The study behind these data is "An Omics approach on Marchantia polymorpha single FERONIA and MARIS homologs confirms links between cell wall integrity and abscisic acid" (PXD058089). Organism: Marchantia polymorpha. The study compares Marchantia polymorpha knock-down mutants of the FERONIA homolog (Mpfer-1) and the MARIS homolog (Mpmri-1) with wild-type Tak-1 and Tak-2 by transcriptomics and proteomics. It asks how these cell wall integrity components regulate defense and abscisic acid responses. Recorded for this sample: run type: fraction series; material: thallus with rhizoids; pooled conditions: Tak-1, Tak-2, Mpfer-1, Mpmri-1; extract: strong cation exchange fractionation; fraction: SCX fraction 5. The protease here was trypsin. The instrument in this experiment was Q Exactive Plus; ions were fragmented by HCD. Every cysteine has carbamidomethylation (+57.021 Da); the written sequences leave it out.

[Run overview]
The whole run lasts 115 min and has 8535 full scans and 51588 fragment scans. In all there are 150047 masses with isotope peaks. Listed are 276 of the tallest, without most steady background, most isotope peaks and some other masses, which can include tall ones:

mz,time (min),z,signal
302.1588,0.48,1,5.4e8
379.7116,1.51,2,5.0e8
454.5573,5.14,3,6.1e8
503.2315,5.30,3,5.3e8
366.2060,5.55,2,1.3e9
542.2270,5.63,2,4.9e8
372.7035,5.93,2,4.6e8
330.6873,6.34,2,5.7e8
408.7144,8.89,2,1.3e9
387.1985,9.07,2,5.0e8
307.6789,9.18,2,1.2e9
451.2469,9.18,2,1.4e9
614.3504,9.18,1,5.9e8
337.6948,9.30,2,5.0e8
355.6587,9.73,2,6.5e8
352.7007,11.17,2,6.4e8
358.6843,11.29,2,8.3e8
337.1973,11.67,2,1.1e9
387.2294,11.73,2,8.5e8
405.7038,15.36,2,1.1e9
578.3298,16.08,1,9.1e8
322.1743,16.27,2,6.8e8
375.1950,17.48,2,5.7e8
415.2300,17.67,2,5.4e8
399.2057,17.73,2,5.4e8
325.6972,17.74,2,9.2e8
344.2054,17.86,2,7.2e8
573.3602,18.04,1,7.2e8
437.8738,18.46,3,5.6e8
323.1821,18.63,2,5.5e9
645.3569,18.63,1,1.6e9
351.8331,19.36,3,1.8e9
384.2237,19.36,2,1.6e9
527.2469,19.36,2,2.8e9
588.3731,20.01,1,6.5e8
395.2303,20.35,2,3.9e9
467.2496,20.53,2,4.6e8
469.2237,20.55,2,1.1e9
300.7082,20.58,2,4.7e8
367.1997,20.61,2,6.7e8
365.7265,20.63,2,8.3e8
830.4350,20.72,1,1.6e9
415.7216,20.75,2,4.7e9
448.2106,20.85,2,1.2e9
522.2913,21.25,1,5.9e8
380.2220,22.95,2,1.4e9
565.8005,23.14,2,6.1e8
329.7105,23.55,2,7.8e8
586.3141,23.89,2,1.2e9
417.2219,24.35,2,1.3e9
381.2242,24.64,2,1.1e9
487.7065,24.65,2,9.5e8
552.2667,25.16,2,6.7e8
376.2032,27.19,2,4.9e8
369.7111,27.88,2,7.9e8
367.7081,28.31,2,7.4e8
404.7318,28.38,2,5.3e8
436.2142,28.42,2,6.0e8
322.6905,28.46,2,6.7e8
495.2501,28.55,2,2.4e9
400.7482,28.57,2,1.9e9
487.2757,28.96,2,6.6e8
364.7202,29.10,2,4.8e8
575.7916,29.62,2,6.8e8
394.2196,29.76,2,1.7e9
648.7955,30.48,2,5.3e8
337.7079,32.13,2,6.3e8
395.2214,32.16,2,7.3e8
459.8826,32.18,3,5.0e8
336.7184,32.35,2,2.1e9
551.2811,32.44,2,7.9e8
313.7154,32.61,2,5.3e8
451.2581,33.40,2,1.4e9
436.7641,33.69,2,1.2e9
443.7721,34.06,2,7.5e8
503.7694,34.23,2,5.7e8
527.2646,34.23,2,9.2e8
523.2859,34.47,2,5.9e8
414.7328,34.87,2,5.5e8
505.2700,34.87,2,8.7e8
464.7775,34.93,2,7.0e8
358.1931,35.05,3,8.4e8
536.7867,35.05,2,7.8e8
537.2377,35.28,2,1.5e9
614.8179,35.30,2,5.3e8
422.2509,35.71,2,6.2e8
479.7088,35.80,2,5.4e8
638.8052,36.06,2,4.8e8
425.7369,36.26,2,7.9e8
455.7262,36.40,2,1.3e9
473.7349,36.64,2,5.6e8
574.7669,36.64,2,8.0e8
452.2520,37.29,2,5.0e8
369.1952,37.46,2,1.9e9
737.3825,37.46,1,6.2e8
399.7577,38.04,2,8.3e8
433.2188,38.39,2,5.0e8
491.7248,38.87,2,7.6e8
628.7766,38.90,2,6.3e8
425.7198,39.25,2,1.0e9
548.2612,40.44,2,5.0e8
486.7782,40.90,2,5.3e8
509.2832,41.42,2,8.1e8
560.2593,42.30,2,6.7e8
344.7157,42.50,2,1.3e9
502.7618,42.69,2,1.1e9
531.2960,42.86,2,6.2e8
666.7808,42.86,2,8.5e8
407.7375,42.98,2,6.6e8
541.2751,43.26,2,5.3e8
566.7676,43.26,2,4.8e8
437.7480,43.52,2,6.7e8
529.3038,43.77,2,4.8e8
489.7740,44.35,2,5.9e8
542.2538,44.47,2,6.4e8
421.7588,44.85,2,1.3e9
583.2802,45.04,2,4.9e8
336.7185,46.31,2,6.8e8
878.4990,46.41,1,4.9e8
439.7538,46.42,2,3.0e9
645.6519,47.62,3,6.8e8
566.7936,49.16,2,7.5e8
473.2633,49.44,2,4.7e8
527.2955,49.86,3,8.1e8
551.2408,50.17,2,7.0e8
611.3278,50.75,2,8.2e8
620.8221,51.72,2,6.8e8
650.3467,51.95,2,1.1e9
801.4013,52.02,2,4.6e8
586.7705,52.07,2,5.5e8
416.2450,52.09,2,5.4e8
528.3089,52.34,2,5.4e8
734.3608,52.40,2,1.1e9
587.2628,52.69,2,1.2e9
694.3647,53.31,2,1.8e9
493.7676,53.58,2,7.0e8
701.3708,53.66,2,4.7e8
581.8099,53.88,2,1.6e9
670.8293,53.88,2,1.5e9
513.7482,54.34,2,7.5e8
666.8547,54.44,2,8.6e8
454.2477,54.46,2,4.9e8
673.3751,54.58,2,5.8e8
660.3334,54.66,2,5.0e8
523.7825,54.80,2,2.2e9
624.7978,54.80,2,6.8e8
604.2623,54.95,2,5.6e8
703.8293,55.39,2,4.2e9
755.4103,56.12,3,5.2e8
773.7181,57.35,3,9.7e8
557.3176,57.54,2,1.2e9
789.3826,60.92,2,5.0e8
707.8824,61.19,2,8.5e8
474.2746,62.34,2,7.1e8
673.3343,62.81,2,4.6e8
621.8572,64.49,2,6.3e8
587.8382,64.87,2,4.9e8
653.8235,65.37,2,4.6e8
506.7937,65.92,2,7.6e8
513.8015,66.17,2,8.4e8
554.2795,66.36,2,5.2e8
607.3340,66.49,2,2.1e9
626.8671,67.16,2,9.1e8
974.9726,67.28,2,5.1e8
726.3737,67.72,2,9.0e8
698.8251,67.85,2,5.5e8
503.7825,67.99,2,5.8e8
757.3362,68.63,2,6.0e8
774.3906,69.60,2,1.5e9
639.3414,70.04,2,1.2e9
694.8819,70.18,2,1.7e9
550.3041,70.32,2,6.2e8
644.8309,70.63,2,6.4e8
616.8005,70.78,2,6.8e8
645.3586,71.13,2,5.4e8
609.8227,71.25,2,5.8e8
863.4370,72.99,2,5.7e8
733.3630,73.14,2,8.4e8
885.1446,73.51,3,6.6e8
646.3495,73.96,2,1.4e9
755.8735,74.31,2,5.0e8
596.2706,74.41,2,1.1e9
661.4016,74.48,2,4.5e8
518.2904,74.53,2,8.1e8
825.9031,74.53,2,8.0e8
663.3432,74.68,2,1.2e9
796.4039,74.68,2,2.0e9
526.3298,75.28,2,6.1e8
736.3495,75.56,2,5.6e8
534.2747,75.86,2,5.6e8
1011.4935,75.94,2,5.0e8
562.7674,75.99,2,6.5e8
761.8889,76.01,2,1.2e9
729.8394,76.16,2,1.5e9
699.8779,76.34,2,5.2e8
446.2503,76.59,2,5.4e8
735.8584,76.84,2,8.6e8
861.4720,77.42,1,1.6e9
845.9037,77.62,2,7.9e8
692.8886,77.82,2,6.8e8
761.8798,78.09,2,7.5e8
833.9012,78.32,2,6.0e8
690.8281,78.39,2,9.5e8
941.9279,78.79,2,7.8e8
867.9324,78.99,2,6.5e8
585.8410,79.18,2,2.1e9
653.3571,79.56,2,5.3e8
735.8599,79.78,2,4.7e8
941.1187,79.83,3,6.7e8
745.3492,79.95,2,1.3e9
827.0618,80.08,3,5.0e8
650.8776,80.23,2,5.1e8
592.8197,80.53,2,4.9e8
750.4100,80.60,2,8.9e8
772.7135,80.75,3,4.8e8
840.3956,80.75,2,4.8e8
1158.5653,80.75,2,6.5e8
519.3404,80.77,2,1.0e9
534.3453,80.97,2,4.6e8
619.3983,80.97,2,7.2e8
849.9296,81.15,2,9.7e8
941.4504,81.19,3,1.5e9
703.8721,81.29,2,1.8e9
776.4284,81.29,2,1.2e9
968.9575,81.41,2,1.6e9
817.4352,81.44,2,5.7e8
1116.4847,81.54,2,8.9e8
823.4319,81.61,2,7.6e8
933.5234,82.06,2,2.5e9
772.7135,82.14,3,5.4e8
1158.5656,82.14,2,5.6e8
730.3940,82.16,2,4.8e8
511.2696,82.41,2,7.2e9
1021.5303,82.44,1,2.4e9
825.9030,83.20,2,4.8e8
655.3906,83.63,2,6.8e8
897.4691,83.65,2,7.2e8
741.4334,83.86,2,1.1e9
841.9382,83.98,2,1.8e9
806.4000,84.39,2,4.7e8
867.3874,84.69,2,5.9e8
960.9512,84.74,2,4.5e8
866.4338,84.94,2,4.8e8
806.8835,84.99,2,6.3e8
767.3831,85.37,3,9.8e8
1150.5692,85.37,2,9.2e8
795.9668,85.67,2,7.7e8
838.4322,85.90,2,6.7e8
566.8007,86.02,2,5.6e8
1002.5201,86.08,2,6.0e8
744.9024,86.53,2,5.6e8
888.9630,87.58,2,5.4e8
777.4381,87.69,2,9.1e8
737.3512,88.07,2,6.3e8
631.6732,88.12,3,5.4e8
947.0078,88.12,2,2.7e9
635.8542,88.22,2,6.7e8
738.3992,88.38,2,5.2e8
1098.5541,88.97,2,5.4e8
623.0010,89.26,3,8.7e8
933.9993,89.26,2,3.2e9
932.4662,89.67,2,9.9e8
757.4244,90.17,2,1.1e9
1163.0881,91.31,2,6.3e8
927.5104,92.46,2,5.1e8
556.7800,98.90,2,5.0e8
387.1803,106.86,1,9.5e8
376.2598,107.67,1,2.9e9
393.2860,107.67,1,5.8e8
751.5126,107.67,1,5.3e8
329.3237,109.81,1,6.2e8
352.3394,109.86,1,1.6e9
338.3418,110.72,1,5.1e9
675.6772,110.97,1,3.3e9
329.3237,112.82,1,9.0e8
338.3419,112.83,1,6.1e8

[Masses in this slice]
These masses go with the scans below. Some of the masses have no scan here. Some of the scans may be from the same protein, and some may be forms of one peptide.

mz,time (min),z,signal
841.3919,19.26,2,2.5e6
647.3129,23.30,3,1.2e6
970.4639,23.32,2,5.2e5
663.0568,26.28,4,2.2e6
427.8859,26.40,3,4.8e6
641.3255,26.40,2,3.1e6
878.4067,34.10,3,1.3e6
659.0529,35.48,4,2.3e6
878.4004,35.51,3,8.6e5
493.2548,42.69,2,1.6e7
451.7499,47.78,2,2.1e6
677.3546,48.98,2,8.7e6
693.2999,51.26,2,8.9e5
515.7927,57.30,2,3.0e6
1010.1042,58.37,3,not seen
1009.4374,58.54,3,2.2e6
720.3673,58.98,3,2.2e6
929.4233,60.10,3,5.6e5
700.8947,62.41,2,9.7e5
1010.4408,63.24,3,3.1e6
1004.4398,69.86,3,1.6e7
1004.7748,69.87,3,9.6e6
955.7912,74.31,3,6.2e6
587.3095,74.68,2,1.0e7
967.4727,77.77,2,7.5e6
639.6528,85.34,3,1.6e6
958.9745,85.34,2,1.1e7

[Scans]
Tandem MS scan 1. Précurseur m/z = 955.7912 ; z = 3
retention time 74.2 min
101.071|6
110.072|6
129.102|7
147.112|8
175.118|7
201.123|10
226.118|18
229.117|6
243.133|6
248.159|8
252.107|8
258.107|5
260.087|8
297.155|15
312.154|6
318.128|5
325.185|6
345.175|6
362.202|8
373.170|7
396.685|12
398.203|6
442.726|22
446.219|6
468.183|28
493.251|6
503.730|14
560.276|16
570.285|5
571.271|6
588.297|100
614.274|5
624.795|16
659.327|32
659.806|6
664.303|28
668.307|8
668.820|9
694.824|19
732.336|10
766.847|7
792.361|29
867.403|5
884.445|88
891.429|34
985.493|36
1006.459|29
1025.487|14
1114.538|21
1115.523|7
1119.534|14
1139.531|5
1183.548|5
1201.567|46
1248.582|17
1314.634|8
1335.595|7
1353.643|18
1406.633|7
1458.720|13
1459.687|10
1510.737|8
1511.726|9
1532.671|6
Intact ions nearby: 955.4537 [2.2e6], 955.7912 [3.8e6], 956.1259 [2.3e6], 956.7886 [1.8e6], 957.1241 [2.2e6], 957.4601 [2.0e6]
Candidate peptides:
- HNTDPVQVDLESAGSLSETPQAPENTK picked at isotope +1 (99%)
Source protein: HECT-type E3 ubiquitin transferase (Mp_4g21620, A0AAF6BCC7)
Peaks accounted for: 588.297 y(5), 884.445 y(8), 1201.567 y(11), 985.493 y(9), 891.429 b(8), 659.327 y(6), 792.361 b(7), 1006.459 b(9), 664.303 b(6), 468.183 b(4), 442.726 y(8)²⁺, 1114.538 y(10), 694.824 b(13)-H2O²⁺, 226.118 internal PQ, 1248.582 b(11), 624.795 b(11)²⁺, 560.276 b(10)²⁺, 297.155 internal PQA, 1119.534 b(10), 503.730 b(9)²⁺, 396.685 b(7)²⁺, 201.123 internal SL, 732.336 b(14)²⁺, 1511.726 y(15)-H2O, 362.202 y(3), 252.107 b(2), 668.307 b(12)²⁺, 248.159 y(2), 147.112 y(1), 129.102 y(1)-H2O, 766.847 b(15)-H2O²⁺, 345.175 y(3)-NH3, 312.154 internal DPV, 110.072 Imm-H, 101.071 Imm-Q, 229.117 internal DL, 325.185 internal PVQ, 571.271 y(5)-NH3, 493.251 y(9)²⁺, 446.219 b(8)²⁺, 398.203 internal TPQA, 243.133 internal LE, 570.285 y(5)-H2O, 1183.548 y(11)-H2O, 318.128 internal SET, 867.403 b(17)-NH3²⁺

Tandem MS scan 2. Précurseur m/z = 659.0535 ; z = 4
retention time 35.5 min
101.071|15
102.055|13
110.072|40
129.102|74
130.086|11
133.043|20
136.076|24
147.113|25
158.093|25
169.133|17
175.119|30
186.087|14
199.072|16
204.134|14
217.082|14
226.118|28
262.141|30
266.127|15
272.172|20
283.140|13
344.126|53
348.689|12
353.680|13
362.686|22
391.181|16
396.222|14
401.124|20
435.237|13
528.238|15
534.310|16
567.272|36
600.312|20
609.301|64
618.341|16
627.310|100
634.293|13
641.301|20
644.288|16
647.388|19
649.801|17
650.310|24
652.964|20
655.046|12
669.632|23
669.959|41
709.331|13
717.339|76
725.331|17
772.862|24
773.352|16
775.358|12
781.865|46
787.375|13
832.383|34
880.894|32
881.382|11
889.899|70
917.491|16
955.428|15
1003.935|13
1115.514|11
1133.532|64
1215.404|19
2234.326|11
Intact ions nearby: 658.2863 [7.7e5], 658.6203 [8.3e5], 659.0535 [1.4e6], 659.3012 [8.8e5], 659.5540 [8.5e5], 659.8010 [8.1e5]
Candidate peptides:
- VPQASGSPMDTEN[Deamidated]GKPESSDKVEDK (95%)
Source protein: HECT-type E3 ubiquitin transferase (Mp_4g21620, A0AAF6BCC7)
Peaks accounted for: 627.310 b(7), 717.339 y(13)²⁺, 129.102 y(1)-H2O, 889.899 y(16)²⁺, 609.301 b(7)-H2O, 1133.532 y(10), 344.126 internal PMD, 781.865 y(14)²⁺, 567.272 y(10)²⁺, 832.383 y(15)²⁺, 880.894 y(16)-H2O²⁺, 262.141 y(2), 226.118 internal PQ, 147.113 y(1), 772.862 y(14)-H2O²⁺, 669.632 y(18)³⁺, 169.133 a(2), 391.181 y(3), 644.288 internal PESSDK, 199.072 internal DT-H2O, 618.341 y(5), 773.352 y(14)-NH3²⁺, 101.071 Imm-Q, 528.238 internal PQASGS, 955.428 y(17)²⁺, 217.082 internal DT, 396.222 b(4), 102.055 Imm-E, 1003.935 y(18)²⁺, 1115.514 y(10)-H2O, 881.382 y(16)-NH3²⁺, 130.086 y(1)-NH3

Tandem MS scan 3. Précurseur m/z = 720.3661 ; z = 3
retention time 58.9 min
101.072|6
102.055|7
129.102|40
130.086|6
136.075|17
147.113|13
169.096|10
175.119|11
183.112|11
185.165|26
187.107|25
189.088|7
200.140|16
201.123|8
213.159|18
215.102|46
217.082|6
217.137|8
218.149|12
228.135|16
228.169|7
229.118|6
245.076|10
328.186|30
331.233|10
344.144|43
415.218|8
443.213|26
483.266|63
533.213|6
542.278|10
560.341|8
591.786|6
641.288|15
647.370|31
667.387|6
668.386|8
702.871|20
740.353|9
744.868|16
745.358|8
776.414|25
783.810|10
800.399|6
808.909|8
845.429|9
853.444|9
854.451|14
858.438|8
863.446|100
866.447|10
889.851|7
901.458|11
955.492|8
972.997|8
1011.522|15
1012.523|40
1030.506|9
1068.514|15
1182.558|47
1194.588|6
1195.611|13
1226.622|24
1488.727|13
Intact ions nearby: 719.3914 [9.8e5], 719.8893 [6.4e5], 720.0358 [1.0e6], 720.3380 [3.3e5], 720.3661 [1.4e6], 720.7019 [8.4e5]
Candidate peptides:
- VDEVVKPEGDNISESSAALAK picked at isotope +1 (99%)
Source protein: HECT-type E3 ubiquitin transferase (Mp_4g21620, A0AAF6BCC7)
Peaks accounted for: 863.446 y(9), 1182.558 b(11), 215.102 b(2), 344.144 b(3), 129.102 y(1)-H2O, 647.370 y(7), 328.186 internal EVV, 443.213 b(4), 187.107 a(2), 776.414 y(8), 228.135 internal NI, 744.868 y(15)²⁺, 200.140 y(2)-H2O, 1068.514 b(10), 147.113 y(1), 1488.727 y(15), 218.149 y(2), 245.076 internal DE, 542.278 b(5), 331.233 y(3), 845.429 y(9)-H2O, 858.438 y(17)²⁺, 201.123 y(2)-NH3, 415.218 a(4), 808.909 y(16)²⁺, 560.341 y(6), 189.088 internal SE-CO, 102.055 Imm-E, 228.169 internal VK, 217.082 internal SE, 800.399 y(16)-NH3²⁺, 591.786 b(11)²⁺, 229.118 internal EV, 130.086 y(1)-NH3

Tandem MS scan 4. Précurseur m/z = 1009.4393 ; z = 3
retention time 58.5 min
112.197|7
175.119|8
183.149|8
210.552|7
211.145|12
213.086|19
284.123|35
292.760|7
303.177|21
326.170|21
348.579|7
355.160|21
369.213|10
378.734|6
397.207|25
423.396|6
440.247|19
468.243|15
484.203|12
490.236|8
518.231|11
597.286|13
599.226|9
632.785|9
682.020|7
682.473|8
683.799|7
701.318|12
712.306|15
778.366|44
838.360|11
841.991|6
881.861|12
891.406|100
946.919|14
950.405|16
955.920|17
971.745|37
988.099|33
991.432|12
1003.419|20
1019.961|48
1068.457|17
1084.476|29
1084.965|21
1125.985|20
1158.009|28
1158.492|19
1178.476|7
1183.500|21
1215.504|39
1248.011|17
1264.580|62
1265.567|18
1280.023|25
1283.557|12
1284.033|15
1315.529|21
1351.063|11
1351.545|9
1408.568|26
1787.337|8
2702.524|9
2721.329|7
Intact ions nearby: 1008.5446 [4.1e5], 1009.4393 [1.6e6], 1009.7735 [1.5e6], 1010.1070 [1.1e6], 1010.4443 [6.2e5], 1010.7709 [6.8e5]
Candidate peptides:
- LPDAAEDM[Oxidation]EGAEPEGPHPVTESSMTEQR (99%)
Source protein: HECT-type E3 ubiquitin transferase (Mp_4g21620, A0AAF6BCC7)
Peaks accounted for: 891.406 y(16)²⁺, 1264.580 y(11), 1019.961 y(19)²⁺, 778.366 y(14)²⁺, 1215.504 y(22)²⁺, 284.123 internal PDA, 988.099 prec-CH4SO³⁺, 1084.476 y(20)²⁺, 1158.009 y(21)²⁺, 1408.568 y(26)²⁺, 1280.023 y(23)²⁺, 397.207 b(4), 355.160 internal PDAA, 1315.529 y(24)²⁺, 303.177 y(2), 1183.500 y(22)-CH4SO²⁺, 326.170 b(3), 1003.419 prec-H2O³⁺, 440.247 a(5), 213.086 internal PD, 955.920 y(17)²⁺, 1068.457 y(9), 950.405 y(8)-NH3, 712.306 b(7), 468.243 b(5), 946.919 y(17)-H2O²⁺, 597.286 b(6), 991.432 y(18)²⁺, 881.861 b(17)²⁺, 701.318 y(12)²⁺, 211.145 b(2), 484.203 y(8)²⁺, 1351.063 y(25)²⁺, 838.360 y(7), 518.231 internal PEGPH, 369.213 a(4), 599.226 internal PDAAED, 632.785 y(11)²⁺, 175.119 y(1), 183.149 a(2)

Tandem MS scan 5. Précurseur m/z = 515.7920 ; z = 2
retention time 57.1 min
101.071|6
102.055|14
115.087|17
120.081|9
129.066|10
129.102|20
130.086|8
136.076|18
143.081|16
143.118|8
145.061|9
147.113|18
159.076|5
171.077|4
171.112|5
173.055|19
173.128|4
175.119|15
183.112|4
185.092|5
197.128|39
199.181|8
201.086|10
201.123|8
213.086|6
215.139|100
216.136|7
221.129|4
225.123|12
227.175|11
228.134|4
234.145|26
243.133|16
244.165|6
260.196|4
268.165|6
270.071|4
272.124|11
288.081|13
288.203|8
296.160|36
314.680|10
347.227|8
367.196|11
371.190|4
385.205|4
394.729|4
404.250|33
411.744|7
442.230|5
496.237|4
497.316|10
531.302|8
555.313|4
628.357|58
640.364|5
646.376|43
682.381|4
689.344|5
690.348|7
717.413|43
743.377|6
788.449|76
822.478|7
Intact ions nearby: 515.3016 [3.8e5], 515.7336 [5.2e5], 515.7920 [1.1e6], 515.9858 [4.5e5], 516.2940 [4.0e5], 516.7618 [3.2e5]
Candidate peptides:
- EIAAEIGLSK (98%)
Source protein: HECT-type E3 ubiquitin transferase (Mp_4g21620, A0AAF6BCC7)
Peaks accounted for: 215.139 a(2), 788.449 y(8), 717.413 y(7), 646.376 y(6), 296.160 b(3)-H2O, 404.250 y(4), 234.145 y(2), 129.102 y(1)-H2O, 147.113 y(1), 115.087 internal AA-CO, 143.081 internal AA, 243.133 b(2), 102.055 a(1), 225.123 b(2)-H2O, 272.124 internal AAE, 367.196 b(4)-H2O, 201.086 internal AE, 130.086 y(1)-NH3, 143.118 internal IG-CO, 201.123 internal LS, 347.227 y(3), 216.136 y(2)-H2O, 171.112 internal IG, 371.190 internal AEIG, 496.237 b(5)-H2O, 183.112 internal LS-H2O, 173.128 internal LS-CO, 385.205 b(4), 394.729 y(8)²⁺

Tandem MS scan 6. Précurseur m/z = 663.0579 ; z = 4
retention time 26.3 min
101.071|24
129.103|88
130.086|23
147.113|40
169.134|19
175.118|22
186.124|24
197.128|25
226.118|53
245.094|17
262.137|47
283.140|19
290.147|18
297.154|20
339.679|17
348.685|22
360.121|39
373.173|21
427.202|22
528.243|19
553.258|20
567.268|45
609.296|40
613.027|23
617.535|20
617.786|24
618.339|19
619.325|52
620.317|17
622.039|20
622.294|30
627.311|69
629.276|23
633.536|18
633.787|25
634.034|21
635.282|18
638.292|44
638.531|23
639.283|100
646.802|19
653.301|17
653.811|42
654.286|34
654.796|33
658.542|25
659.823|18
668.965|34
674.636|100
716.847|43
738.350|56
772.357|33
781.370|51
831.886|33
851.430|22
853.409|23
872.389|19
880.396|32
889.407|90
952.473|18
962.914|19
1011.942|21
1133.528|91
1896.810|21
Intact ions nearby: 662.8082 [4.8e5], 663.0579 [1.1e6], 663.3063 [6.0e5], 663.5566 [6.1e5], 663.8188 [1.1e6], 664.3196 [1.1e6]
Candidate peptides:
- VPQASGSPM[Oxidation]DTENGKPESSDKVEDK picked at isotope +1 (98%)
Source protein: HECT-type E3 ubiquitin transferase (Mp_4g21620, A0AAF6BCC7)
Peaks accounted for: 674.636 y(18)³⁺, 1133.528 y(10), 889.407 y(16)²⁺, 129.103 y(1)-H2O, 627.311 b(7), 226.118 internal PQ, 781.370 y(14)²⁺, 262.137 y(2), 567.268 y(10)²⁺, 716.847 y(13)²⁺, 147.113 y(1), 609.296 b(7)-H2O, 360.121 internal PM[Oxidation]D, 831.886 y(15)²⁺, 772.357 y(14)-H2O²⁺, 880.396 y(16)-H2O²⁺, 658.542 prec-NH3⁴⁺, 197.128 b(2), 101.071 Imm-Q, 186.124 internal GK, 130.086 y(1)-NH3, 373.173 y(3)-H2O, 297.154 internal PQA, 169.134 a(2), 618.339 y(5), 528.243 internal PQASGS, 962.914 y(17)²⁺, 646.802 prec-CH4SO⁴⁺, 659.823 y(12)²⁺, 245.094 internal PM[Oxidation]

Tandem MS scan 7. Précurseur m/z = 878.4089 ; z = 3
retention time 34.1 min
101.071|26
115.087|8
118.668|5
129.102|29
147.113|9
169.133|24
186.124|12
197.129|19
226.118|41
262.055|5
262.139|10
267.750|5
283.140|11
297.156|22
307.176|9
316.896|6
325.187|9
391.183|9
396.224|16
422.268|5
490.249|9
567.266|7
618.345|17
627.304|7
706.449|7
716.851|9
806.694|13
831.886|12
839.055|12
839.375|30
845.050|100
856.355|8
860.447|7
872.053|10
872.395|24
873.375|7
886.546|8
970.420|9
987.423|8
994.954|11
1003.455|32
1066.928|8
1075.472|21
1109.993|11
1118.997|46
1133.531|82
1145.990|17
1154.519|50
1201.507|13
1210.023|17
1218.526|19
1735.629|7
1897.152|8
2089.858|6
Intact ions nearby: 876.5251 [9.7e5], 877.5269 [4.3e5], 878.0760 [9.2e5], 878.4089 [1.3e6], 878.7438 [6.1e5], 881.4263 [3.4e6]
Candidate peptides:
- VPQASGSPMDTENGKPESSDKVEDK picked at isotope +1 (99%)
Source protein: HECT-type E3 ubiquitin transferase (Mp_4g21620, A0AAF6BCC7)
Peaks accounted for: 845.050 y(24)³⁺, 1133.531 y(10), 1154.519 y(22)²⁺, 1118.997 y(21)²⁺, 226.118 internal PQ, 1003.455 y(18)²⁺, 129.102 y(1)-H2O, 101.071 Imm-Q, 872.395 prec-NH3³⁺, 169.133 a(2), 297.156 internal PQA, 1075.472 y(20)²⁺, 197.129 b(2), 1210.023 y(23)-NH3²⁺, 618.345 y(5), 1145.990 y(22)-NH3²⁺, 396.224 b(4), 831.886 y(15)²⁺, 186.124 internal GK, 994.954 y(18)-NH3²⁺, 1109.993 y(21)-H2O²⁺, 262.139 y(2), 325.187 b(3), 716.851 y(13)²⁺, 970.420 b(10), 490.249 y(4), 307.176 b(3)-H2O, 147.113 y(1), 391.183 y(3), 627.304 b(7), 567.266 y(10)²⁺

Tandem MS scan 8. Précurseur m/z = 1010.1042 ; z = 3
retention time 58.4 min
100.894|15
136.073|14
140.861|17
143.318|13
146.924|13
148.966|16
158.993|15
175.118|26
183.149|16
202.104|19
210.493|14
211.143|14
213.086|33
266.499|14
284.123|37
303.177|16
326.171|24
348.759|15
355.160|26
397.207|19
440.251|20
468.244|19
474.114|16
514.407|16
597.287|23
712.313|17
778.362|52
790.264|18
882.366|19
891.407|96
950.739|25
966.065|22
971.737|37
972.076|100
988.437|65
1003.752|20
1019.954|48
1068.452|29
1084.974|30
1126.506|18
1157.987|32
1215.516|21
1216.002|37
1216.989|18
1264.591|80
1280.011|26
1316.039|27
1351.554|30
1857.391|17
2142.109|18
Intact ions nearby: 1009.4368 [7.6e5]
Candidate peptides:
- LPDAAEDM[Oxidation]EGAEPEGPHPVTESSMTEQR picked at isotope +2 (90%)
Source protein: HECT-type E3 ubiquitin transferase (Mp_4g21620, A0AAF6BCC7)
Peaks accounted for: 972.076 y(27)³⁺ isotope, 891.407 y(16)²⁺, 1264.591 y(11), 778.362 y(14)²⁺, 1019.954 y(19)²⁺, 971.737 y(27)³⁺, 284.123 internal PDA, 213.086 internal PD, 1157.987 y(21)²⁺, 1068.452 y(9), 355.160 internal PDAA, 175.118 y(1), 326.171 b(3), 597.287 b(6), 1215.516 y(22)²⁺, 1003.752 prec-NH3³⁺, 440.251 a(5), 468.244 b(5), 397.207 b(4), 712.313 b(7), 183.149 a(2), 303.177 y(2), 211.143 b(2)

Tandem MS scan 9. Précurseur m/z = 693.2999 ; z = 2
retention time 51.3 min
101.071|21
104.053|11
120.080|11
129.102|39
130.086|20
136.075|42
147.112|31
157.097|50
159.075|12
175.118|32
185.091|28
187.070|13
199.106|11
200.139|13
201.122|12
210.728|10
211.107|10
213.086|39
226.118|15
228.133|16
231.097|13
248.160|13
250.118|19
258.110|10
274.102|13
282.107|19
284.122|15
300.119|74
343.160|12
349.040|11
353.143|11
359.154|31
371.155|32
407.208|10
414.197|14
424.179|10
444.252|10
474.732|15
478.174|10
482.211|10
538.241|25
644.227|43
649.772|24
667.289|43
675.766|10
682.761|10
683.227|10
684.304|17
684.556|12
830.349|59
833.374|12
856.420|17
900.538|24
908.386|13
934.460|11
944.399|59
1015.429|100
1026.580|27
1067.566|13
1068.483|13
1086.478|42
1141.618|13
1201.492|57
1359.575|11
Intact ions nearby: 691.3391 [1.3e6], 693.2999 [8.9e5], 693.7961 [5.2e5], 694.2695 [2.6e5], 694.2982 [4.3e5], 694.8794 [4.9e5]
Candidate peptides:
- SPDAANYEMMTR (90%)
Source protein: HECT-type E3 ubiquitin transferase (Mp_4g21620, A0AAF6BCC7)
Peaks accounted for: 1015.429 y(8), 300.119 b(3), 944.399 y(7), 830.349 y(6), 1201.492 y(10), 157.097 a(2), 667.289 y(5), 136.075 Imm-Y, 1086.478 y(9), 213.086 internal PD, 175.118 y(1), 371.155 b(4), 185.091 b(2), 538.241 y(4), 649.772 y(11)²⁺, 282.107 b(3)-H2O, 284.122 internal PDA, 187.070 internal DA, 343.160 a(4), 159.075 internal DA-CO, 353.143 b(4)-H2O, 104.053 Imm-M, 407.208 y(3), 424.179 b(5)-H2O, 258.110 internal DAA

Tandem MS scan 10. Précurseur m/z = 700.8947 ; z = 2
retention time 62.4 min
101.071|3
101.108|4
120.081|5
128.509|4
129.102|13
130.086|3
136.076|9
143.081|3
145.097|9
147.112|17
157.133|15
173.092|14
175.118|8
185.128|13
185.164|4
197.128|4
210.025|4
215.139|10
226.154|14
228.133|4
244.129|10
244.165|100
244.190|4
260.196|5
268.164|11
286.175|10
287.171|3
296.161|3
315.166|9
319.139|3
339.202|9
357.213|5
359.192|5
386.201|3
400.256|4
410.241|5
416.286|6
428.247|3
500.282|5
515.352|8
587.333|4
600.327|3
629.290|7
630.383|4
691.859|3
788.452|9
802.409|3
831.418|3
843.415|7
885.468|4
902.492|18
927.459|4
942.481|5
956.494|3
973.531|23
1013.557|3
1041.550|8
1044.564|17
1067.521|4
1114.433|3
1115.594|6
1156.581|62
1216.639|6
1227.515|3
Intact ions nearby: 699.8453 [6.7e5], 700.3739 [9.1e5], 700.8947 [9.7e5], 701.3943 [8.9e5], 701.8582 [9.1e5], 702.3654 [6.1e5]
Candidate peptides:
- ALTAAANSADVGVLK (90%)
Source protein: HECT-type E3 ubiquitin transferase (Mp_4g21620, A0AAF6BCC7)
Peaks accounted for: 973.531 y(10), 902.492 y(9), 1044.564 y(11), 147.112 y(1), 157.133 a(2), 185.128 b(2), 129.102 y(1)-H2O, 268.164 b(3)-H2O, 244.129 internal TAA, 286.175 b(3), 788.452 y(8), 339.202 b(4)-H2O, 315.166 internal TAAA, 515.352 y(5), 1115.594 y(12), 1216.639 y(13), 416.286 y(4), 260.196 y(2), 410.241 b(5)-H2O, 357.213 b(4), 630.383 y(6), 101.108 Imm-K, 885.468 y(9)-NH3, 400.256 a(5), 428.247 b(5), 956.494 y(10)-NH3, 130.086 y(1)-NH3

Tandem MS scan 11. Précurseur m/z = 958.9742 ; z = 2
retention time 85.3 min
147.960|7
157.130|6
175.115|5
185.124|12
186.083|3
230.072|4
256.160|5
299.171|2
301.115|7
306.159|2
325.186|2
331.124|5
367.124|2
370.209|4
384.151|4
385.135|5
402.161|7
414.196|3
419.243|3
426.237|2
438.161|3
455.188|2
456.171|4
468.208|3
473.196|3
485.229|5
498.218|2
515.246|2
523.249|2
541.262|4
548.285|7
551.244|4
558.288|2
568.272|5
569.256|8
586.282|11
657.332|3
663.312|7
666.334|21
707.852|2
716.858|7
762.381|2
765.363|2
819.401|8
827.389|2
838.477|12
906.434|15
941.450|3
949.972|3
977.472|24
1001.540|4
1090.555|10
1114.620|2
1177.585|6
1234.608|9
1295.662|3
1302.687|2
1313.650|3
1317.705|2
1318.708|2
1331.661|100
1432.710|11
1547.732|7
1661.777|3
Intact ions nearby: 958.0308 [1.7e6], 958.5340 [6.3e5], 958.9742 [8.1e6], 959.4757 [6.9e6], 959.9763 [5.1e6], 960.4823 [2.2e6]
Candidate peptides:
- ALANDTPGSLASGVDELMR (99%)
Source protein: HECT-type E3 ubiquitin transferase (Mp_4g21620, A0AAF6BCC7)
Peaks accounted for: 1331.661 y(13), 977.472 y(9), 666.334 y(13)²⁺, 906.434 y(8), 1432.710 y(14), 586.282 b(6), 1090.555 y(10), 1234.608 y(12), 819.401 y(7), 569.256 b(6)-NH3, 301.115 internal AND, 1547.732 y(15), 402.161 internal ANDT, 716.858 y(14)²⁺, 548.285 y(4), 663.312 y(5), 1177.585 y(11), 568.272 b(6)-H2O, 331.124 internal NDT, 370.209 b(4), 949.972 prec-H2O²⁺, 419.243 y(3), 1661.777 y(16), 1313.650 y(13)-H2O, 414.196 internal LAND, 657.332 y(13)-H2O²⁺, 468.208 b(5)-NH3, 306.159 y(2), 765.363 y(15)-H2O²⁺, 426.237 internal PGSLA, 558.288 a(6), 299.171 internal LAN, 762.381 y(6), 707.852 y(14)-H2O²⁺, 827.389 b(9)

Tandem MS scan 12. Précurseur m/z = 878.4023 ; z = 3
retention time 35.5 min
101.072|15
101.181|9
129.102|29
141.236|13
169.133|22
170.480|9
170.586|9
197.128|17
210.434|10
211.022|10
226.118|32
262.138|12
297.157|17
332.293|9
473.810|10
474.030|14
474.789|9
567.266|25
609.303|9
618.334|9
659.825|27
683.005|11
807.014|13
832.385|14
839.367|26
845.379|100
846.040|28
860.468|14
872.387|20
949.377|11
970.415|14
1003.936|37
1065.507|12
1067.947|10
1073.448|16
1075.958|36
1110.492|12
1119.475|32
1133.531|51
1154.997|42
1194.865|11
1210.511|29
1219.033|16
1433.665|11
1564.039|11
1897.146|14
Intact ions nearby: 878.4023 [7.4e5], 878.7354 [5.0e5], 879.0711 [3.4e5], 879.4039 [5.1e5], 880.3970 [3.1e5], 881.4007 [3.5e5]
The same neutral mass as scan 2, in a different charge state and at about the same time. Recurring here: scan 2's y(2), y(5), y(10), y(10)²⁺, y(15)²⁺ and y(18)²⁺.
Candidate peptides:
- VPQASGSPMDTEN[Deamidated]GKPESSDKVEDK (90%)
Source protein: HECT-type E3 ubiquitin transferase (Mp_4g21620, A0AAF6BCC7)
Peaks accounted for: 1133.531 y(10), 1154.997 y(22)²⁺, 1003.936 y(18)²⁺, 1075.958 y(20)²⁺, 226.118 internal PQ, 1119.475 y(21)²⁺, 1210.511 y(23)-NH3²⁺, 129.102 y(1)-H2O, 659.825 y(12)²⁺, 567.266 y(10)²⁺, 169.133 a(2), 872.387 prec-H2O³⁺, 197.128 b(2), 1219.033 y(23)²⁺, 101.072 Imm-Q, 832.385 y(15)²⁺, 970.415 b(10), 262.138 y(2), 1110.492 y(21)-H2O²⁺, 1433.665 y(13), 609.303 b(7)-H2O, 618.334 y(5)

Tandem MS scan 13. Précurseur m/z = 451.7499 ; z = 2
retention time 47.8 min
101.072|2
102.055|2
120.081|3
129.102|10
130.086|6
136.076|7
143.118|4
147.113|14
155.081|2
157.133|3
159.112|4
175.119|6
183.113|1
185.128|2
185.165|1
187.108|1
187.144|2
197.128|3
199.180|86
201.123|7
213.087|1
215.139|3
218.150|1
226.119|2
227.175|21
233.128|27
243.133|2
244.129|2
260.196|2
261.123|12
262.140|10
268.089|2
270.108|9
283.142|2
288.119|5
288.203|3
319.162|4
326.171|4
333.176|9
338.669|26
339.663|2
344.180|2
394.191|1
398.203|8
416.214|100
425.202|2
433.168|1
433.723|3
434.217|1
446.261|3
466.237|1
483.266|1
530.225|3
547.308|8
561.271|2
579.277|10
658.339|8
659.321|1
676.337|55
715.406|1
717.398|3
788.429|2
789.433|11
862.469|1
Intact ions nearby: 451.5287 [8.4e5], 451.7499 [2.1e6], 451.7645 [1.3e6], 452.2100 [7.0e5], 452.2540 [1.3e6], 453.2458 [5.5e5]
Candidate peptides:
- LLPYPGDK (90%)
Source protein: HECT-type E3 ubiquitin transferase (Mp_4g21620, A0AAF6BCC7)
Peaks accounted for: 416.214 y(4), 199.180 a(2), 233.128 internal PY-CO, 338.669 y(6)²⁺, 227.175 b(2), 147.113 y(1), 261.123 internal PY, 262.140 y(2), 579.277 y(5), 129.102 y(1)-H2O, 270.108 internal PGD, 398.203 y(4)-H2O, 136.076 Imm-Y, 130.086 y(1)-NH3, 319.162 y(3), 530.225 internal PYPGD, 155.081 internal PG, 561.271 y(5)-H2O, 244.129 y(2)-H2O, 433.168 internal YPGD
Likely interfering peptide: LLETLADK, charge 2, m/z 451.76; its peaks: 333.176 y(3), 446.261 y(4), 547.308 y(5), 789.433 y(7)

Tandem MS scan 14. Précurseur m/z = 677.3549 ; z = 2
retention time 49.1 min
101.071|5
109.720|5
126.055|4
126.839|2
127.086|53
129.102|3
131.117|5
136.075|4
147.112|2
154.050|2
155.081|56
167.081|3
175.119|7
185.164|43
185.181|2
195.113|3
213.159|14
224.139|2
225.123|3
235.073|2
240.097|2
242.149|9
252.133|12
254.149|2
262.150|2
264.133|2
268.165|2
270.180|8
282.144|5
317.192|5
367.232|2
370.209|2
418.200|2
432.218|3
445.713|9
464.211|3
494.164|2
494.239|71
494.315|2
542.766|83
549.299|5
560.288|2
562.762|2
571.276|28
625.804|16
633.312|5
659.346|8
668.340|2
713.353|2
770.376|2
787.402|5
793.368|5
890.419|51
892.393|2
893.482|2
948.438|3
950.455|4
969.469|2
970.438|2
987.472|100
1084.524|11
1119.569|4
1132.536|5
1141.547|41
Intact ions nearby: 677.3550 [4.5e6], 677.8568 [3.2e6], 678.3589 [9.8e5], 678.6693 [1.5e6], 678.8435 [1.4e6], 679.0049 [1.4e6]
Candidate peptides:
- LVGPPPDESSISR (99%)
Source protein: HECT-type E3 ubiquitin transferase (Mp_4g21620, A0AAF6BCC7)
Peaks accounted for: 987.472 y(9), 542.766 y(10)²⁺, 494.239 y(9)²⁺, 155.081 internal GP, 127.086 internal GP-CO, 890.419 y(8), 185.164 a(2), 1141.547 y(11), 571.276 y(11)²⁺, 213.159 b(2), 252.133 internal GPP, 1084.524 y(10), 445.713 y(8)²⁺, 270.180 b(3), 175.119 y(1), 793.368 y(7), 787.402 b(8)-H2O, 549.299 y(5), 195.113 internal PP, 969.469 y(9)-H2O, 367.232 b(4), 262.150 y(2), 970.438 y(9)-NH3, 562.762 y(11)-NH3²⁺, 254.149 internal VGP

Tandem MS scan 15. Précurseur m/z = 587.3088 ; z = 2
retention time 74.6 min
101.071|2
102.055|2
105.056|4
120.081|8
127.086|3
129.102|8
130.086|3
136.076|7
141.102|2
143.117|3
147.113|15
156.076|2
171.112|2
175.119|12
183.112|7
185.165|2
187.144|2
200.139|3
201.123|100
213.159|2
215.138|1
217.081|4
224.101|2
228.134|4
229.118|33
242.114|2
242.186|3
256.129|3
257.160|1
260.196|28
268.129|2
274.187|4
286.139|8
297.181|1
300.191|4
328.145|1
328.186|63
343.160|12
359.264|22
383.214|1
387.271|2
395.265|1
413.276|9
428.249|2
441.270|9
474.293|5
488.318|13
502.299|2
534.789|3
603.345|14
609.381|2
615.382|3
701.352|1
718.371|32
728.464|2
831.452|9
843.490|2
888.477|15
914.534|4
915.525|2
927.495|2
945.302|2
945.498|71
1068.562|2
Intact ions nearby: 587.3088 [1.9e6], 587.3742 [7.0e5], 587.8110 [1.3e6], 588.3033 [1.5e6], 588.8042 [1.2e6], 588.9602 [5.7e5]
Candidate peptides:
- DLGGLDDTIVR (99%)
Source protein: HECT-type E3 ubiquitin transferase (Mp_4g21620, A0AAF6BCC7)
Peaks accounted for: 201.123 a(2), 945.498 y(9), 229.118 b(2), 718.371 y(6), 888.477 y(8), 603.345 y(5), 488.318 y(4), 343.160 b(4), 175.119 y(1), 831.452 y(7), 286.139 b(3), 228.134 internal LGG, 274.187 y(2), 217.081 internal DT, 143.117 internal LG-CO, 171.112 internal LG, 187.144 internal TI-CO, 387.271 y(3), 185.165 internal IV-CO, 213.159 internal IV, 927.495 y(9)-H2O, 268.129 b(3)-H2O, 215.138 internal TI, 257.160 y(2)-NH3

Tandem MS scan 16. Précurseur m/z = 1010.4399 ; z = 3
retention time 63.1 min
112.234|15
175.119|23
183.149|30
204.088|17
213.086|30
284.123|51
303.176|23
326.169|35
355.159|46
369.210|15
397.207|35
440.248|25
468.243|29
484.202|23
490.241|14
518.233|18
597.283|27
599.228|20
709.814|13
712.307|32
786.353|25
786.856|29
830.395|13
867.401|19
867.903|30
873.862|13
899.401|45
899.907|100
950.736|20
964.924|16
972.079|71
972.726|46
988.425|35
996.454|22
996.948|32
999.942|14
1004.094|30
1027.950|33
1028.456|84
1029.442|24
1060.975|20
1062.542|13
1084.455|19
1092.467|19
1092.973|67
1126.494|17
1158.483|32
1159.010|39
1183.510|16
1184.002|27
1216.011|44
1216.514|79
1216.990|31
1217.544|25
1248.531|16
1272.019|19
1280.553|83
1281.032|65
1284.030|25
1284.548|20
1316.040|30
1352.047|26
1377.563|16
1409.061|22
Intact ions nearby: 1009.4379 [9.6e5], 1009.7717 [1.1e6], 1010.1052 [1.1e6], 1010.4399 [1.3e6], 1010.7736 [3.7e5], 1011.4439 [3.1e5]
Candidate peptides:
- LPDAAEDMEGAEPEGPHPVTESSM[Oxidation]TEQR picked at isotope +3 (99%)
Source protein: HECT-type E3 ubiquitin transferase (Mp_4g21620, A0AAF6BCC7)
Peaks accounted for: 899.907 y(16)²⁺ isotope, 1028.456 y(19)²⁺ isotope, 1280.553 y(11), 1092.973 y(20)²⁺ isotope, 284.123 internal PDA, 355.159 internal PDAA, 899.401 y(16)²⁺, 326.169 b(3), 397.207 b(4), 1027.950 y(19)²⁺, 712.307 b(7), 183.149 a(2), 867.903 y(16)-CH4SO²⁺ isotope, 786.856 y(14)²⁺ isotope, 468.243 b(5), 597.283 b(6), 440.248 a(5), 786.353 y(14)²⁺, 175.119 y(1), 484.202 internal PDAAE, 303.176 y(2), 599.228 internal PDAAED, 1084.455 y(9), 1092.467 y(20)²⁺, 867.401 y(16)-CH4SO²⁺, 518.233 internal PEGPH, 1183.510 y(10), 369.210 a(4), 873.862 b(17)²⁺

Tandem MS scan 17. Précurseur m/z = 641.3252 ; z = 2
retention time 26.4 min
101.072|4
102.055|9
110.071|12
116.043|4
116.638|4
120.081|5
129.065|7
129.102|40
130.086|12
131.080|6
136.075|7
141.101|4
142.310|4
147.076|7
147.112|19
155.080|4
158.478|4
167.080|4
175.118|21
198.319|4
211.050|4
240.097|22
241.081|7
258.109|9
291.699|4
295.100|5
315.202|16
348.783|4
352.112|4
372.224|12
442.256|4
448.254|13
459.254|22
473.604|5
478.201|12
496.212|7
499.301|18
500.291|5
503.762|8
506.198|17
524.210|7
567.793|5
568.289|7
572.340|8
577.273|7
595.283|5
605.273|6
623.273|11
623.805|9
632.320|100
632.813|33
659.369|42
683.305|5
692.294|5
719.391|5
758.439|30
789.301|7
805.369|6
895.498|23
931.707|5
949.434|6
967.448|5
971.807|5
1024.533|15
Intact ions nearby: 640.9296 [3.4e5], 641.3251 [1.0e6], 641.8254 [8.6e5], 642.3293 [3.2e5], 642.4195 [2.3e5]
Candidate peptides:
- EQEHVSISGPAK (99%)
Source protein: HECT-type E3 ubiquitin transferase (Mp_4g21620, A0AAF6BCC7)
Peaks accounted for: 632.320 prec-H2O²⁺, 659.369 y(7), 129.102 y(1)-H2O, 632.813 prec-NH3²⁺, 758.439 y(8), 895.498 y(9), 240.097 b(2)-H2O, 459.254 y(5), 147.112 y(1), 506.198 b(4)-H2O, 315.202 y(3), 1024.533 y(10), 448.254 y(9)²⁺, 110.071 Imm-H, 130.086 y(1)-NH3, 372.224 y(4), 623.273 b(5), 102.055 a(1), 258.109 b(2), 572.340 y(6), 503.762 y(10)-H2O²⁺, 524.210 b(4), 241.081 b(2)-NH3, 496.212 a(4), 568.289 y(11)-NH3²⁺, 605.273 b(5)-H2O, 949.434 b(9)-H2O, 567.793 y(11)-H2O²⁺, 692.294 b(6)-H2O, 595.283 a(5), 967.448 b(9), 101.072 Imm-Q, 155.080 internal GP

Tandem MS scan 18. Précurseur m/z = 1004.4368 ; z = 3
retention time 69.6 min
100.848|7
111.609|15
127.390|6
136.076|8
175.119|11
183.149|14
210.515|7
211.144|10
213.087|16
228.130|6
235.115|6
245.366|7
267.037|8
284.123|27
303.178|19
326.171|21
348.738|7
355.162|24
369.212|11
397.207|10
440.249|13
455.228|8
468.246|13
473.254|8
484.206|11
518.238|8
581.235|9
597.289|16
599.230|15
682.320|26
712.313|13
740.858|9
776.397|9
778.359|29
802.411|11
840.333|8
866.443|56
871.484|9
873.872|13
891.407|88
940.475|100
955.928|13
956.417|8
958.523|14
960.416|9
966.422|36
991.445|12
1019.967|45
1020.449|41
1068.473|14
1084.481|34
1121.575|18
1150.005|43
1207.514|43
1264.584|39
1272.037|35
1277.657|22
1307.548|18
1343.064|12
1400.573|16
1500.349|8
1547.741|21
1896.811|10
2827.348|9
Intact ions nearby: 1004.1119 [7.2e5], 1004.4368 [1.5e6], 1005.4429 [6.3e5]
Candidate peptides:
- LPDAAEDMEGAEPEGPHPVTESSMTEQR picked at isotope +1 (99%)
Source protein: HECT-type E3 ubiquitin transferase (Mp_4g21620, A0AAF6BCC7)
Peaks accounted for: 891.407 y(16)²⁺, 1019.967 y(19)²⁺, 1207.514 y(22)²⁺, 1150.005 y(21)²⁺, 1264.584 y(11), 1272.037 y(23)²⁺, 1084.481 y(20)²⁺, 778.359 y(14)²⁺, 284.123 internal PDA, 355.162 internal PDAA, 326.171 b(3), 303.178 y(2), 1307.548 y(24)²⁺, 597.289 b(6), 1400.573 y(26)²⁺, 213.087 internal PD, 599.230 internal PDAAED, 1068.473 y(9), 183.149 a(2), 873.872 b(17)²⁺, 440.249 a(5), 712.313 b(7), 468.246 b(5), 955.928 y(17)²⁺, 991.445 y(18)²⁺, 1343.064 y(25)²⁺, 369.212 a(4), 484.206 y(8)²⁺, 175.119 y(1), 211.144 b(2), 397.207 b(4), 518.238 internal PEGPH

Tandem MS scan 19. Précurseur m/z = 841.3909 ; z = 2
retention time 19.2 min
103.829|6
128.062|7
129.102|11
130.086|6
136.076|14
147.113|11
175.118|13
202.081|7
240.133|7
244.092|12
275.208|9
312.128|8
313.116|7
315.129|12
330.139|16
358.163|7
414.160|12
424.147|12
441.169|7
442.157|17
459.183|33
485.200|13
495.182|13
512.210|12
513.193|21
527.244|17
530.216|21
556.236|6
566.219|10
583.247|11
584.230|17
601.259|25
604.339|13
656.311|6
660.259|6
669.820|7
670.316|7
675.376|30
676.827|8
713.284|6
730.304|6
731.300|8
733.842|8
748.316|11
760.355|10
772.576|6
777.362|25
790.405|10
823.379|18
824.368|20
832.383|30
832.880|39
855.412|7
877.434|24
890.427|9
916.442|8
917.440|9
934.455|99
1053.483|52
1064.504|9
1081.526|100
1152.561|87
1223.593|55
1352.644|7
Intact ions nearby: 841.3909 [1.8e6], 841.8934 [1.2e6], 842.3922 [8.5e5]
Candidate peptides:
- AGSNEAAFGSDASNQKK (99%)
Source protein: HECT-type E3 ubiquitin transferase (Mp_4g21620, A0AAF6BCC7)
Peaks accounted for: 1081.526 y(10), 934.455 y(9), 1152.561 y(11), 1223.593 y(12), 832.880 prec-NH3²⁺, 459.183 b(5), 675.376 y(6), 832.383 prec-H2O²⁺, 601.259 b(7), 777.362 y(15)²⁺, 877.434 y(8), 530.216 b(6), 513.193 b(6)-NH3, 442.157 b(5)-NH3, 584.230 b(7)-NH3, 330.139 b(4), 604.339 y(5), 315.129 internal NEA, 512.210 b(6)-H2O, 244.092 internal NE, 583.247 b(7)-H2O, 147.113 y(1), 129.102 y(1)-H2O, 748.316 b(8), 790.405 y(7), 917.440 y(9)-NH3, 275.208 y(2), 1064.504 y(10)-NH3, 312.128 b(4)-H2O, 733.842 y(14)²⁺, 916.442 y(9)-H2O, 731.300 b(8)-NH3, 676.827 y(13)²⁺, 441.169 b(5)-H2O, 313.116 b(4)-NH3, 1352.644 y(13), 202.081 internal SN, 130.086 y(1)-NH3, 730.304 b(8)-H2O

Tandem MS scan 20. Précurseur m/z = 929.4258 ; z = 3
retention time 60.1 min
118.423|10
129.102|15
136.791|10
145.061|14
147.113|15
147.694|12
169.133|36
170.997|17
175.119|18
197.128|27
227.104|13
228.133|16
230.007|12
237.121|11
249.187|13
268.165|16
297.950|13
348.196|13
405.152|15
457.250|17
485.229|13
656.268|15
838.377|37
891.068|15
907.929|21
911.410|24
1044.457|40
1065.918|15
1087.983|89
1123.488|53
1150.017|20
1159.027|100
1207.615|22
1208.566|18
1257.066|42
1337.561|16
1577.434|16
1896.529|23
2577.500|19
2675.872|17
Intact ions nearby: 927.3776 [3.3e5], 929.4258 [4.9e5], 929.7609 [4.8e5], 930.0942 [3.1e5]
Candidate peptides:
- SGEPVAASGTDLDVQMQDERNEPANR (90%)
Source protein: HECT-type E3 ubiquitin transferase (Mp_4g21620, A0AAF6BCC7)
Peaks accounted for: 1159.027 y(21)²⁺, 1087.983 y(19)²⁺, 1123.488 y(20)²⁺, 1257.066 y(23)²⁺, 1044.457 y(18)²⁺, 169.133 internal PV-CO, 197.128 internal PV, 907.929 y(15)²⁺, 1150.017 y(21)-H2O²⁺, 175.119 y(1), 1208.566 y(22)²⁺, 457.250 y(4), 228.133 internal VQ, 268.165 internal PVA, 145.061 b(2), 227.104 internal EP

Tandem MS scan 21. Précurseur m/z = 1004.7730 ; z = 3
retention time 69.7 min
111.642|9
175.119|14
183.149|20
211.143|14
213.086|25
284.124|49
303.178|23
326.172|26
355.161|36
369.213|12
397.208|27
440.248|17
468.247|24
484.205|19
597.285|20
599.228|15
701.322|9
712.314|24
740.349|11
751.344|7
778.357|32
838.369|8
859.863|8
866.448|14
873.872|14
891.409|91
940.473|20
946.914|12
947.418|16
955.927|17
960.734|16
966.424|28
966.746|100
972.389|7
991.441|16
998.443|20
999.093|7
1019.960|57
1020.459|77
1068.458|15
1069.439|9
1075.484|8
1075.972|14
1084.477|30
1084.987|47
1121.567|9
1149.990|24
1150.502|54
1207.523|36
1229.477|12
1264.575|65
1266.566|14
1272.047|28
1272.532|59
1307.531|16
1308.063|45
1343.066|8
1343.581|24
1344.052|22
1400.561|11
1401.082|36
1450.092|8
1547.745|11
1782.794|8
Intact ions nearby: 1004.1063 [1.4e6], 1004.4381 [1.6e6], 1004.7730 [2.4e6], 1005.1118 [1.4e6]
Candidate peptides:
- LPDAAEDMEGAEPEGPHPVTESSMTEQR picked at isotope +2 (99%)
Source protein: HECT-type E3 ubiquitin transferase (Mp_4g21620, A0AAF6BCC7)
Peaks accounted for: 891.409 y(16)²⁺, 1020.459 y(19)²⁺ isotope, 1264.575 y(11), 1019.960 y(19)²⁺, 1150.502 y(10)-NH3, 284.124 internal PDA, 1084.987 y(20)²⁺ isotope, 1207.523 y(22)²⁺, 355.161 internal PDAA, 778.357 y(14)²⁺, 1084.477 y(20)²⁺, 1272.047 y(23)²⁺, 397.208 b(4), 326.172 b(3), 213.086 internal PD, 712.314 b(7), 468.247 b(5), 1149.990 y(21)²⁺, 303.178 y(2), 597.285 b(6), 183.149 a(2), 998.443 prec-NH3³⁺, 484.205 y(8)²⁺, 440.248 a(5), 955.927 y(17)²⁺, 947.418 y(17)-NH3²⁺, 1307.531 y(24)²⁺, 991.441 y(18)²⁺, 1068.458 y(9), 599.228 internal PDAAED, 211.143 b(2), 175.119 y(1), 873.872 b(17)²⁺, 1075.972 y(20)-NH3²⁺, 1229.477 b(12), 946.914 y(17)-H2O²⁺, 369.213 a(4), 1400.561 y(26)²⁺, 701.322 y(12)²⁺, 838.369 y(7), 1343.066 y(25)²⁺, 1075.484 y(20)-H2O²⁺, 972.389 b(9), 751.344 y(6)

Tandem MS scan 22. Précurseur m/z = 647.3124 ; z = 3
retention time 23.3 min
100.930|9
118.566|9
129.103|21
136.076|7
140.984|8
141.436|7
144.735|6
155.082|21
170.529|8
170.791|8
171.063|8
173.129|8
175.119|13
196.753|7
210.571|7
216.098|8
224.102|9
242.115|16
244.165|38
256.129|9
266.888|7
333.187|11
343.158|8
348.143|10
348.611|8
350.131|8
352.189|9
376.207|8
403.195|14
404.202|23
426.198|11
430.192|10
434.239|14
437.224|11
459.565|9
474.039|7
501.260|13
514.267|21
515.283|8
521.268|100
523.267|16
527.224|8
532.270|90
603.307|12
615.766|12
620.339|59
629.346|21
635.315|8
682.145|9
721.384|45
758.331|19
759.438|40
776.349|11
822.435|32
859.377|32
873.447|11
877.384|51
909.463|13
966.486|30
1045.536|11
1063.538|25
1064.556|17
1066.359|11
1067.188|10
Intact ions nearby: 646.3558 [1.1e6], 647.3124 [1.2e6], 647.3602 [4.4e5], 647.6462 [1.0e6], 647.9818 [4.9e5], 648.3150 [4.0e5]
Candidate peptides:
- KESETGGSTPGSTTVSTGTR (99%)
Source protein: HECT-type E3 ubiquitin transferase (Mp_4g21620, A0AAF6BCC7)
Peaks accounted for: 521.268 y(5), 532.270 y(11)²⁺, 620.339 y(6), 877.384 b(9), 721.384 y(7), 859.377 b(9)-H2O, 822.435 y(8), 966.486 y(10), 1063.538 y(11), 155.082 internal PG, 758.331 b(8)-H2O, 523.267 y(11)-H2O²⁺, 242.115 internal PGS, 434.239 y(4), 909.463 y(9), 175.119 y(1), 603.307 y(6)-NH3, 776.349 b(8), 333.187 y(3), 1045.536 y(11)-H2O, 430.192 b(9)-H2O²⁺, 224.102 internal PGS-H2O, 256.129 internal TPG, 352.189 y(7)-H2O²⁺, 216.098 internal TGG

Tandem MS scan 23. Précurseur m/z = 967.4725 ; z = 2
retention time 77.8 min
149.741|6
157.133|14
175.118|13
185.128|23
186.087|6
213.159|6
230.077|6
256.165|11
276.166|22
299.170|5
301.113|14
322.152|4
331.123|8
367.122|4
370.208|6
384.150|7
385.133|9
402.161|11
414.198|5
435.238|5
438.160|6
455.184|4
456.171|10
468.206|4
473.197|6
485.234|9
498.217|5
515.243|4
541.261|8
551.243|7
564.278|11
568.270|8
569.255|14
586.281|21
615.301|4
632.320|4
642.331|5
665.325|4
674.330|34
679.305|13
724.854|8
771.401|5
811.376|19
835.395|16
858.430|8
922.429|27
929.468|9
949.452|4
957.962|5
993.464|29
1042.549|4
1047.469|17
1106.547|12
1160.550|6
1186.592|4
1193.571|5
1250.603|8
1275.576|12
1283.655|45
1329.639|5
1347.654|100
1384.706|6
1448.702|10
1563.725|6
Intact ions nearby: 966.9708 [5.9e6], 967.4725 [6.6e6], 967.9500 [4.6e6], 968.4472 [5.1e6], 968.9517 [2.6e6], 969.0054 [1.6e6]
Candidate peptides:
- ALANDTPGSLASGVDELM[Oxidation]R picked at isotope +1 (99%)
Source protein: HECT-type E3 ubiquitin transferase (Mp_4g21620, A0AAF6BCC7)
Peaks accounted for: 1347.654 y(13), 1283.655 y(13)-CH4SO, 674.330 y(13)²⁺, 993.464 y(9), 922.429 y(8), 185.128 b(2), 586.281 b(6), 835.395 y(7), 569.255 b(6)-NH3, 157.133 a(2), 301.113 internal AND, 679.305 y(5), 175.118 y(1), 1106.547 y(10), 402.161 internal ANDT, 256.165 b(3), 564.278 y(4), 1448.702 y(14), 929.468 y(9)-CH4SO, 485.234 b(5), 1250.603 y(12), 568.270 b(6)-H2O, 331.123 internal NDT, 858.430 y(8)-CH4SO, 724.854 y(14)²⁺, 1563.725 y(15), 1384.706 y(14)-CH4SO, 370.208 b(4), 186.087 internal AN, 230.077 internal ND, 1193.571 y(11), 435.238 y(3), 1329.639 y(13)-H2O, 642.331 y(13)-CH4SO²⁺, 414.198 internal LAND, 299.170 internal LAN, 771.401 y(7)-CH4SO, 957.962 prec-H2O²⁺, 1042.549 y(10)-CH4SO, 322.152 y(2), 468.206 b(5)-NH3, 665.325 b(7)-H2O

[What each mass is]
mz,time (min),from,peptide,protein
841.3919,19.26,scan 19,AGSNEAAFGSDASNQKK,HECT-type E3 ubiquitin transferase (A0AAF6BCC7)
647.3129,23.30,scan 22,KESETGGSTPGSTTVSTGTR,HECT-type E3 ubiquitin transferase (A0AAF6BCC7)
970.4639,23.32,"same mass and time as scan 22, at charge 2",KESETGGSTPGSTTVSTGTR,HECT-type E3 ubiquitin transferase (A0AAF6BCC7)
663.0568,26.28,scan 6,VPQASGSPM[Oxidation]DTENGKPESSDKVEDK picked at isotope +1,HECT-type E3 ubiquitin transferase (A0AAF6BCC7)
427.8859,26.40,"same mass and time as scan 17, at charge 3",EQEHVSISGPAK,HECT-type E3 ubiquitin transferase (A0AAF6BCC7)
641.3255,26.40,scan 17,EQEHVSISGPAK,HECT-type E3 ubiquitin transferase (A0AAF6BCC7)
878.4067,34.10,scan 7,VPQASGSPMDTENGKPESSDKVEDK picked at isotope +1,HECT-type E3 ubiquitin transferase (A0AAF6BCC7)
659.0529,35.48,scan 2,VPQASGSPMDTEN[Deamidated]GKPESSDKVEDK,HECT-type E3 ubiquitin transferase (A0AAF6BCC7)
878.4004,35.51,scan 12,VPQASGSPMDTEN[Deamidated]GKPESSDKVEDK,HECT-type E3 ubiquitin transferase (A0AAF6BCC7)
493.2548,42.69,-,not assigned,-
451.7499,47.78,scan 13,LLPYPGDK,HECT-type E3 ubiquitin transferase (A0AAF6BCC7)
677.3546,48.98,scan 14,LVGPPPDESSISR,HECT-type E3 ubiquitin transferase (A0AAF6BCC7)
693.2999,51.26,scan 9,SPDAANYEMMTR,HECT-type E3 ubiquitin transferase (A0AAF6BCC7)
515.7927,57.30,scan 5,EIAAEIGLSK,HECT-type E3 ubiquitin transferase (A0AAF6BCC7)
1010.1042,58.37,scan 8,LPDAAEDM[Oxidation]EGAEPEGPHPVTESSMTEQR picked at isotope +2,HECT-type E3 ubiquitin transferase (A0AAF6BCC7)
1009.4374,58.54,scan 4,LPDAAEDM[Oxidation]EGAEPEGPHPVTESSMTEQR,HECT-type E3 ubiquitin transferase (A0AAF6BCC7)
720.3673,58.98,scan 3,VDEVVKPEGDNISESSAALAK picked at isotope +1,HECT-type E3 ubiquitin transferase (A0AAF6BCC7)
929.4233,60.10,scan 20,SGEPVAASGTDLDVQMQDERNEPANR,HECT-type E3 ubiquitin transferase (A0AAF6BCC7)
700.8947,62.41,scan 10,ALTAAANSADVGVLK,HECT-type E3 ubiquitin transferase (A0AAF6BCC7)
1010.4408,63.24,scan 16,LPDAAEDMEGAEPEGPHPVTESSM[Oxidation]TEQR picked at isotope +3,HECT-type E3 ubiquitin transferase (A0AAF6BCC7)
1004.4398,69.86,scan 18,LPDAAEDMEGAEPEGPHPVTESSMTEQR picked at isotope +1,HECT-type E3 ubiquitin transferase (A0AAF6BCC7)
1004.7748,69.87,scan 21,LPDAAEDMEGAEPEGPHPVTESSMTEQR picked at isotope +2,HECT-type E3 ubiquitin transferase (A0AAF6BCC7)
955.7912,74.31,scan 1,HNTDPVQVDLESAGSLSETPQAPENTK picked at isotope +1,HECT-type E3 ubiquitin transferase (A0AAF6BCC7)
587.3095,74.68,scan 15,DLGGLDDTIVR,HECT-type E3 ubiquitin transferase (A0AAF6BCC7)
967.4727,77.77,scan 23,ALANDTPGSLASGVDELM[Oxidation]R picked at isotope +1,HECT-type E3 ubiquitin transferase (A0AAF6BCC7)
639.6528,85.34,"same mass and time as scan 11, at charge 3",ALANDTPGSLASGVDELMR,HECT-type E3 ubiquitin transferase (A0AAF6BCC7)
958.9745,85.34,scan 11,ALANDTPGSLASGVDELMR,HECT-type E3 ubiquitin transferase (A0AAF6BCC7)

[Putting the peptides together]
- Scans 1, 2, 3, 4, 5, 6, 7, 8, 9, 10, 11, 12, 13, 14, 15, 16, 17, 18, 19, 20, 21, 22 and 23: 15 peptides of HECT-type E3 ubiquitin transferase (Mp_4g21620, A0AAF6BCC7). These scans cover residues 448-458, 646-664, 924-943, 1014-1040, 1043-1054, 1078-1089, 1175-1199, 1314-1326, 1489-1498, 1878-1898, 1954-1961, 2004-2018, 2100-2116, 2560-2587 and 2624-2649 of its 3945 residues.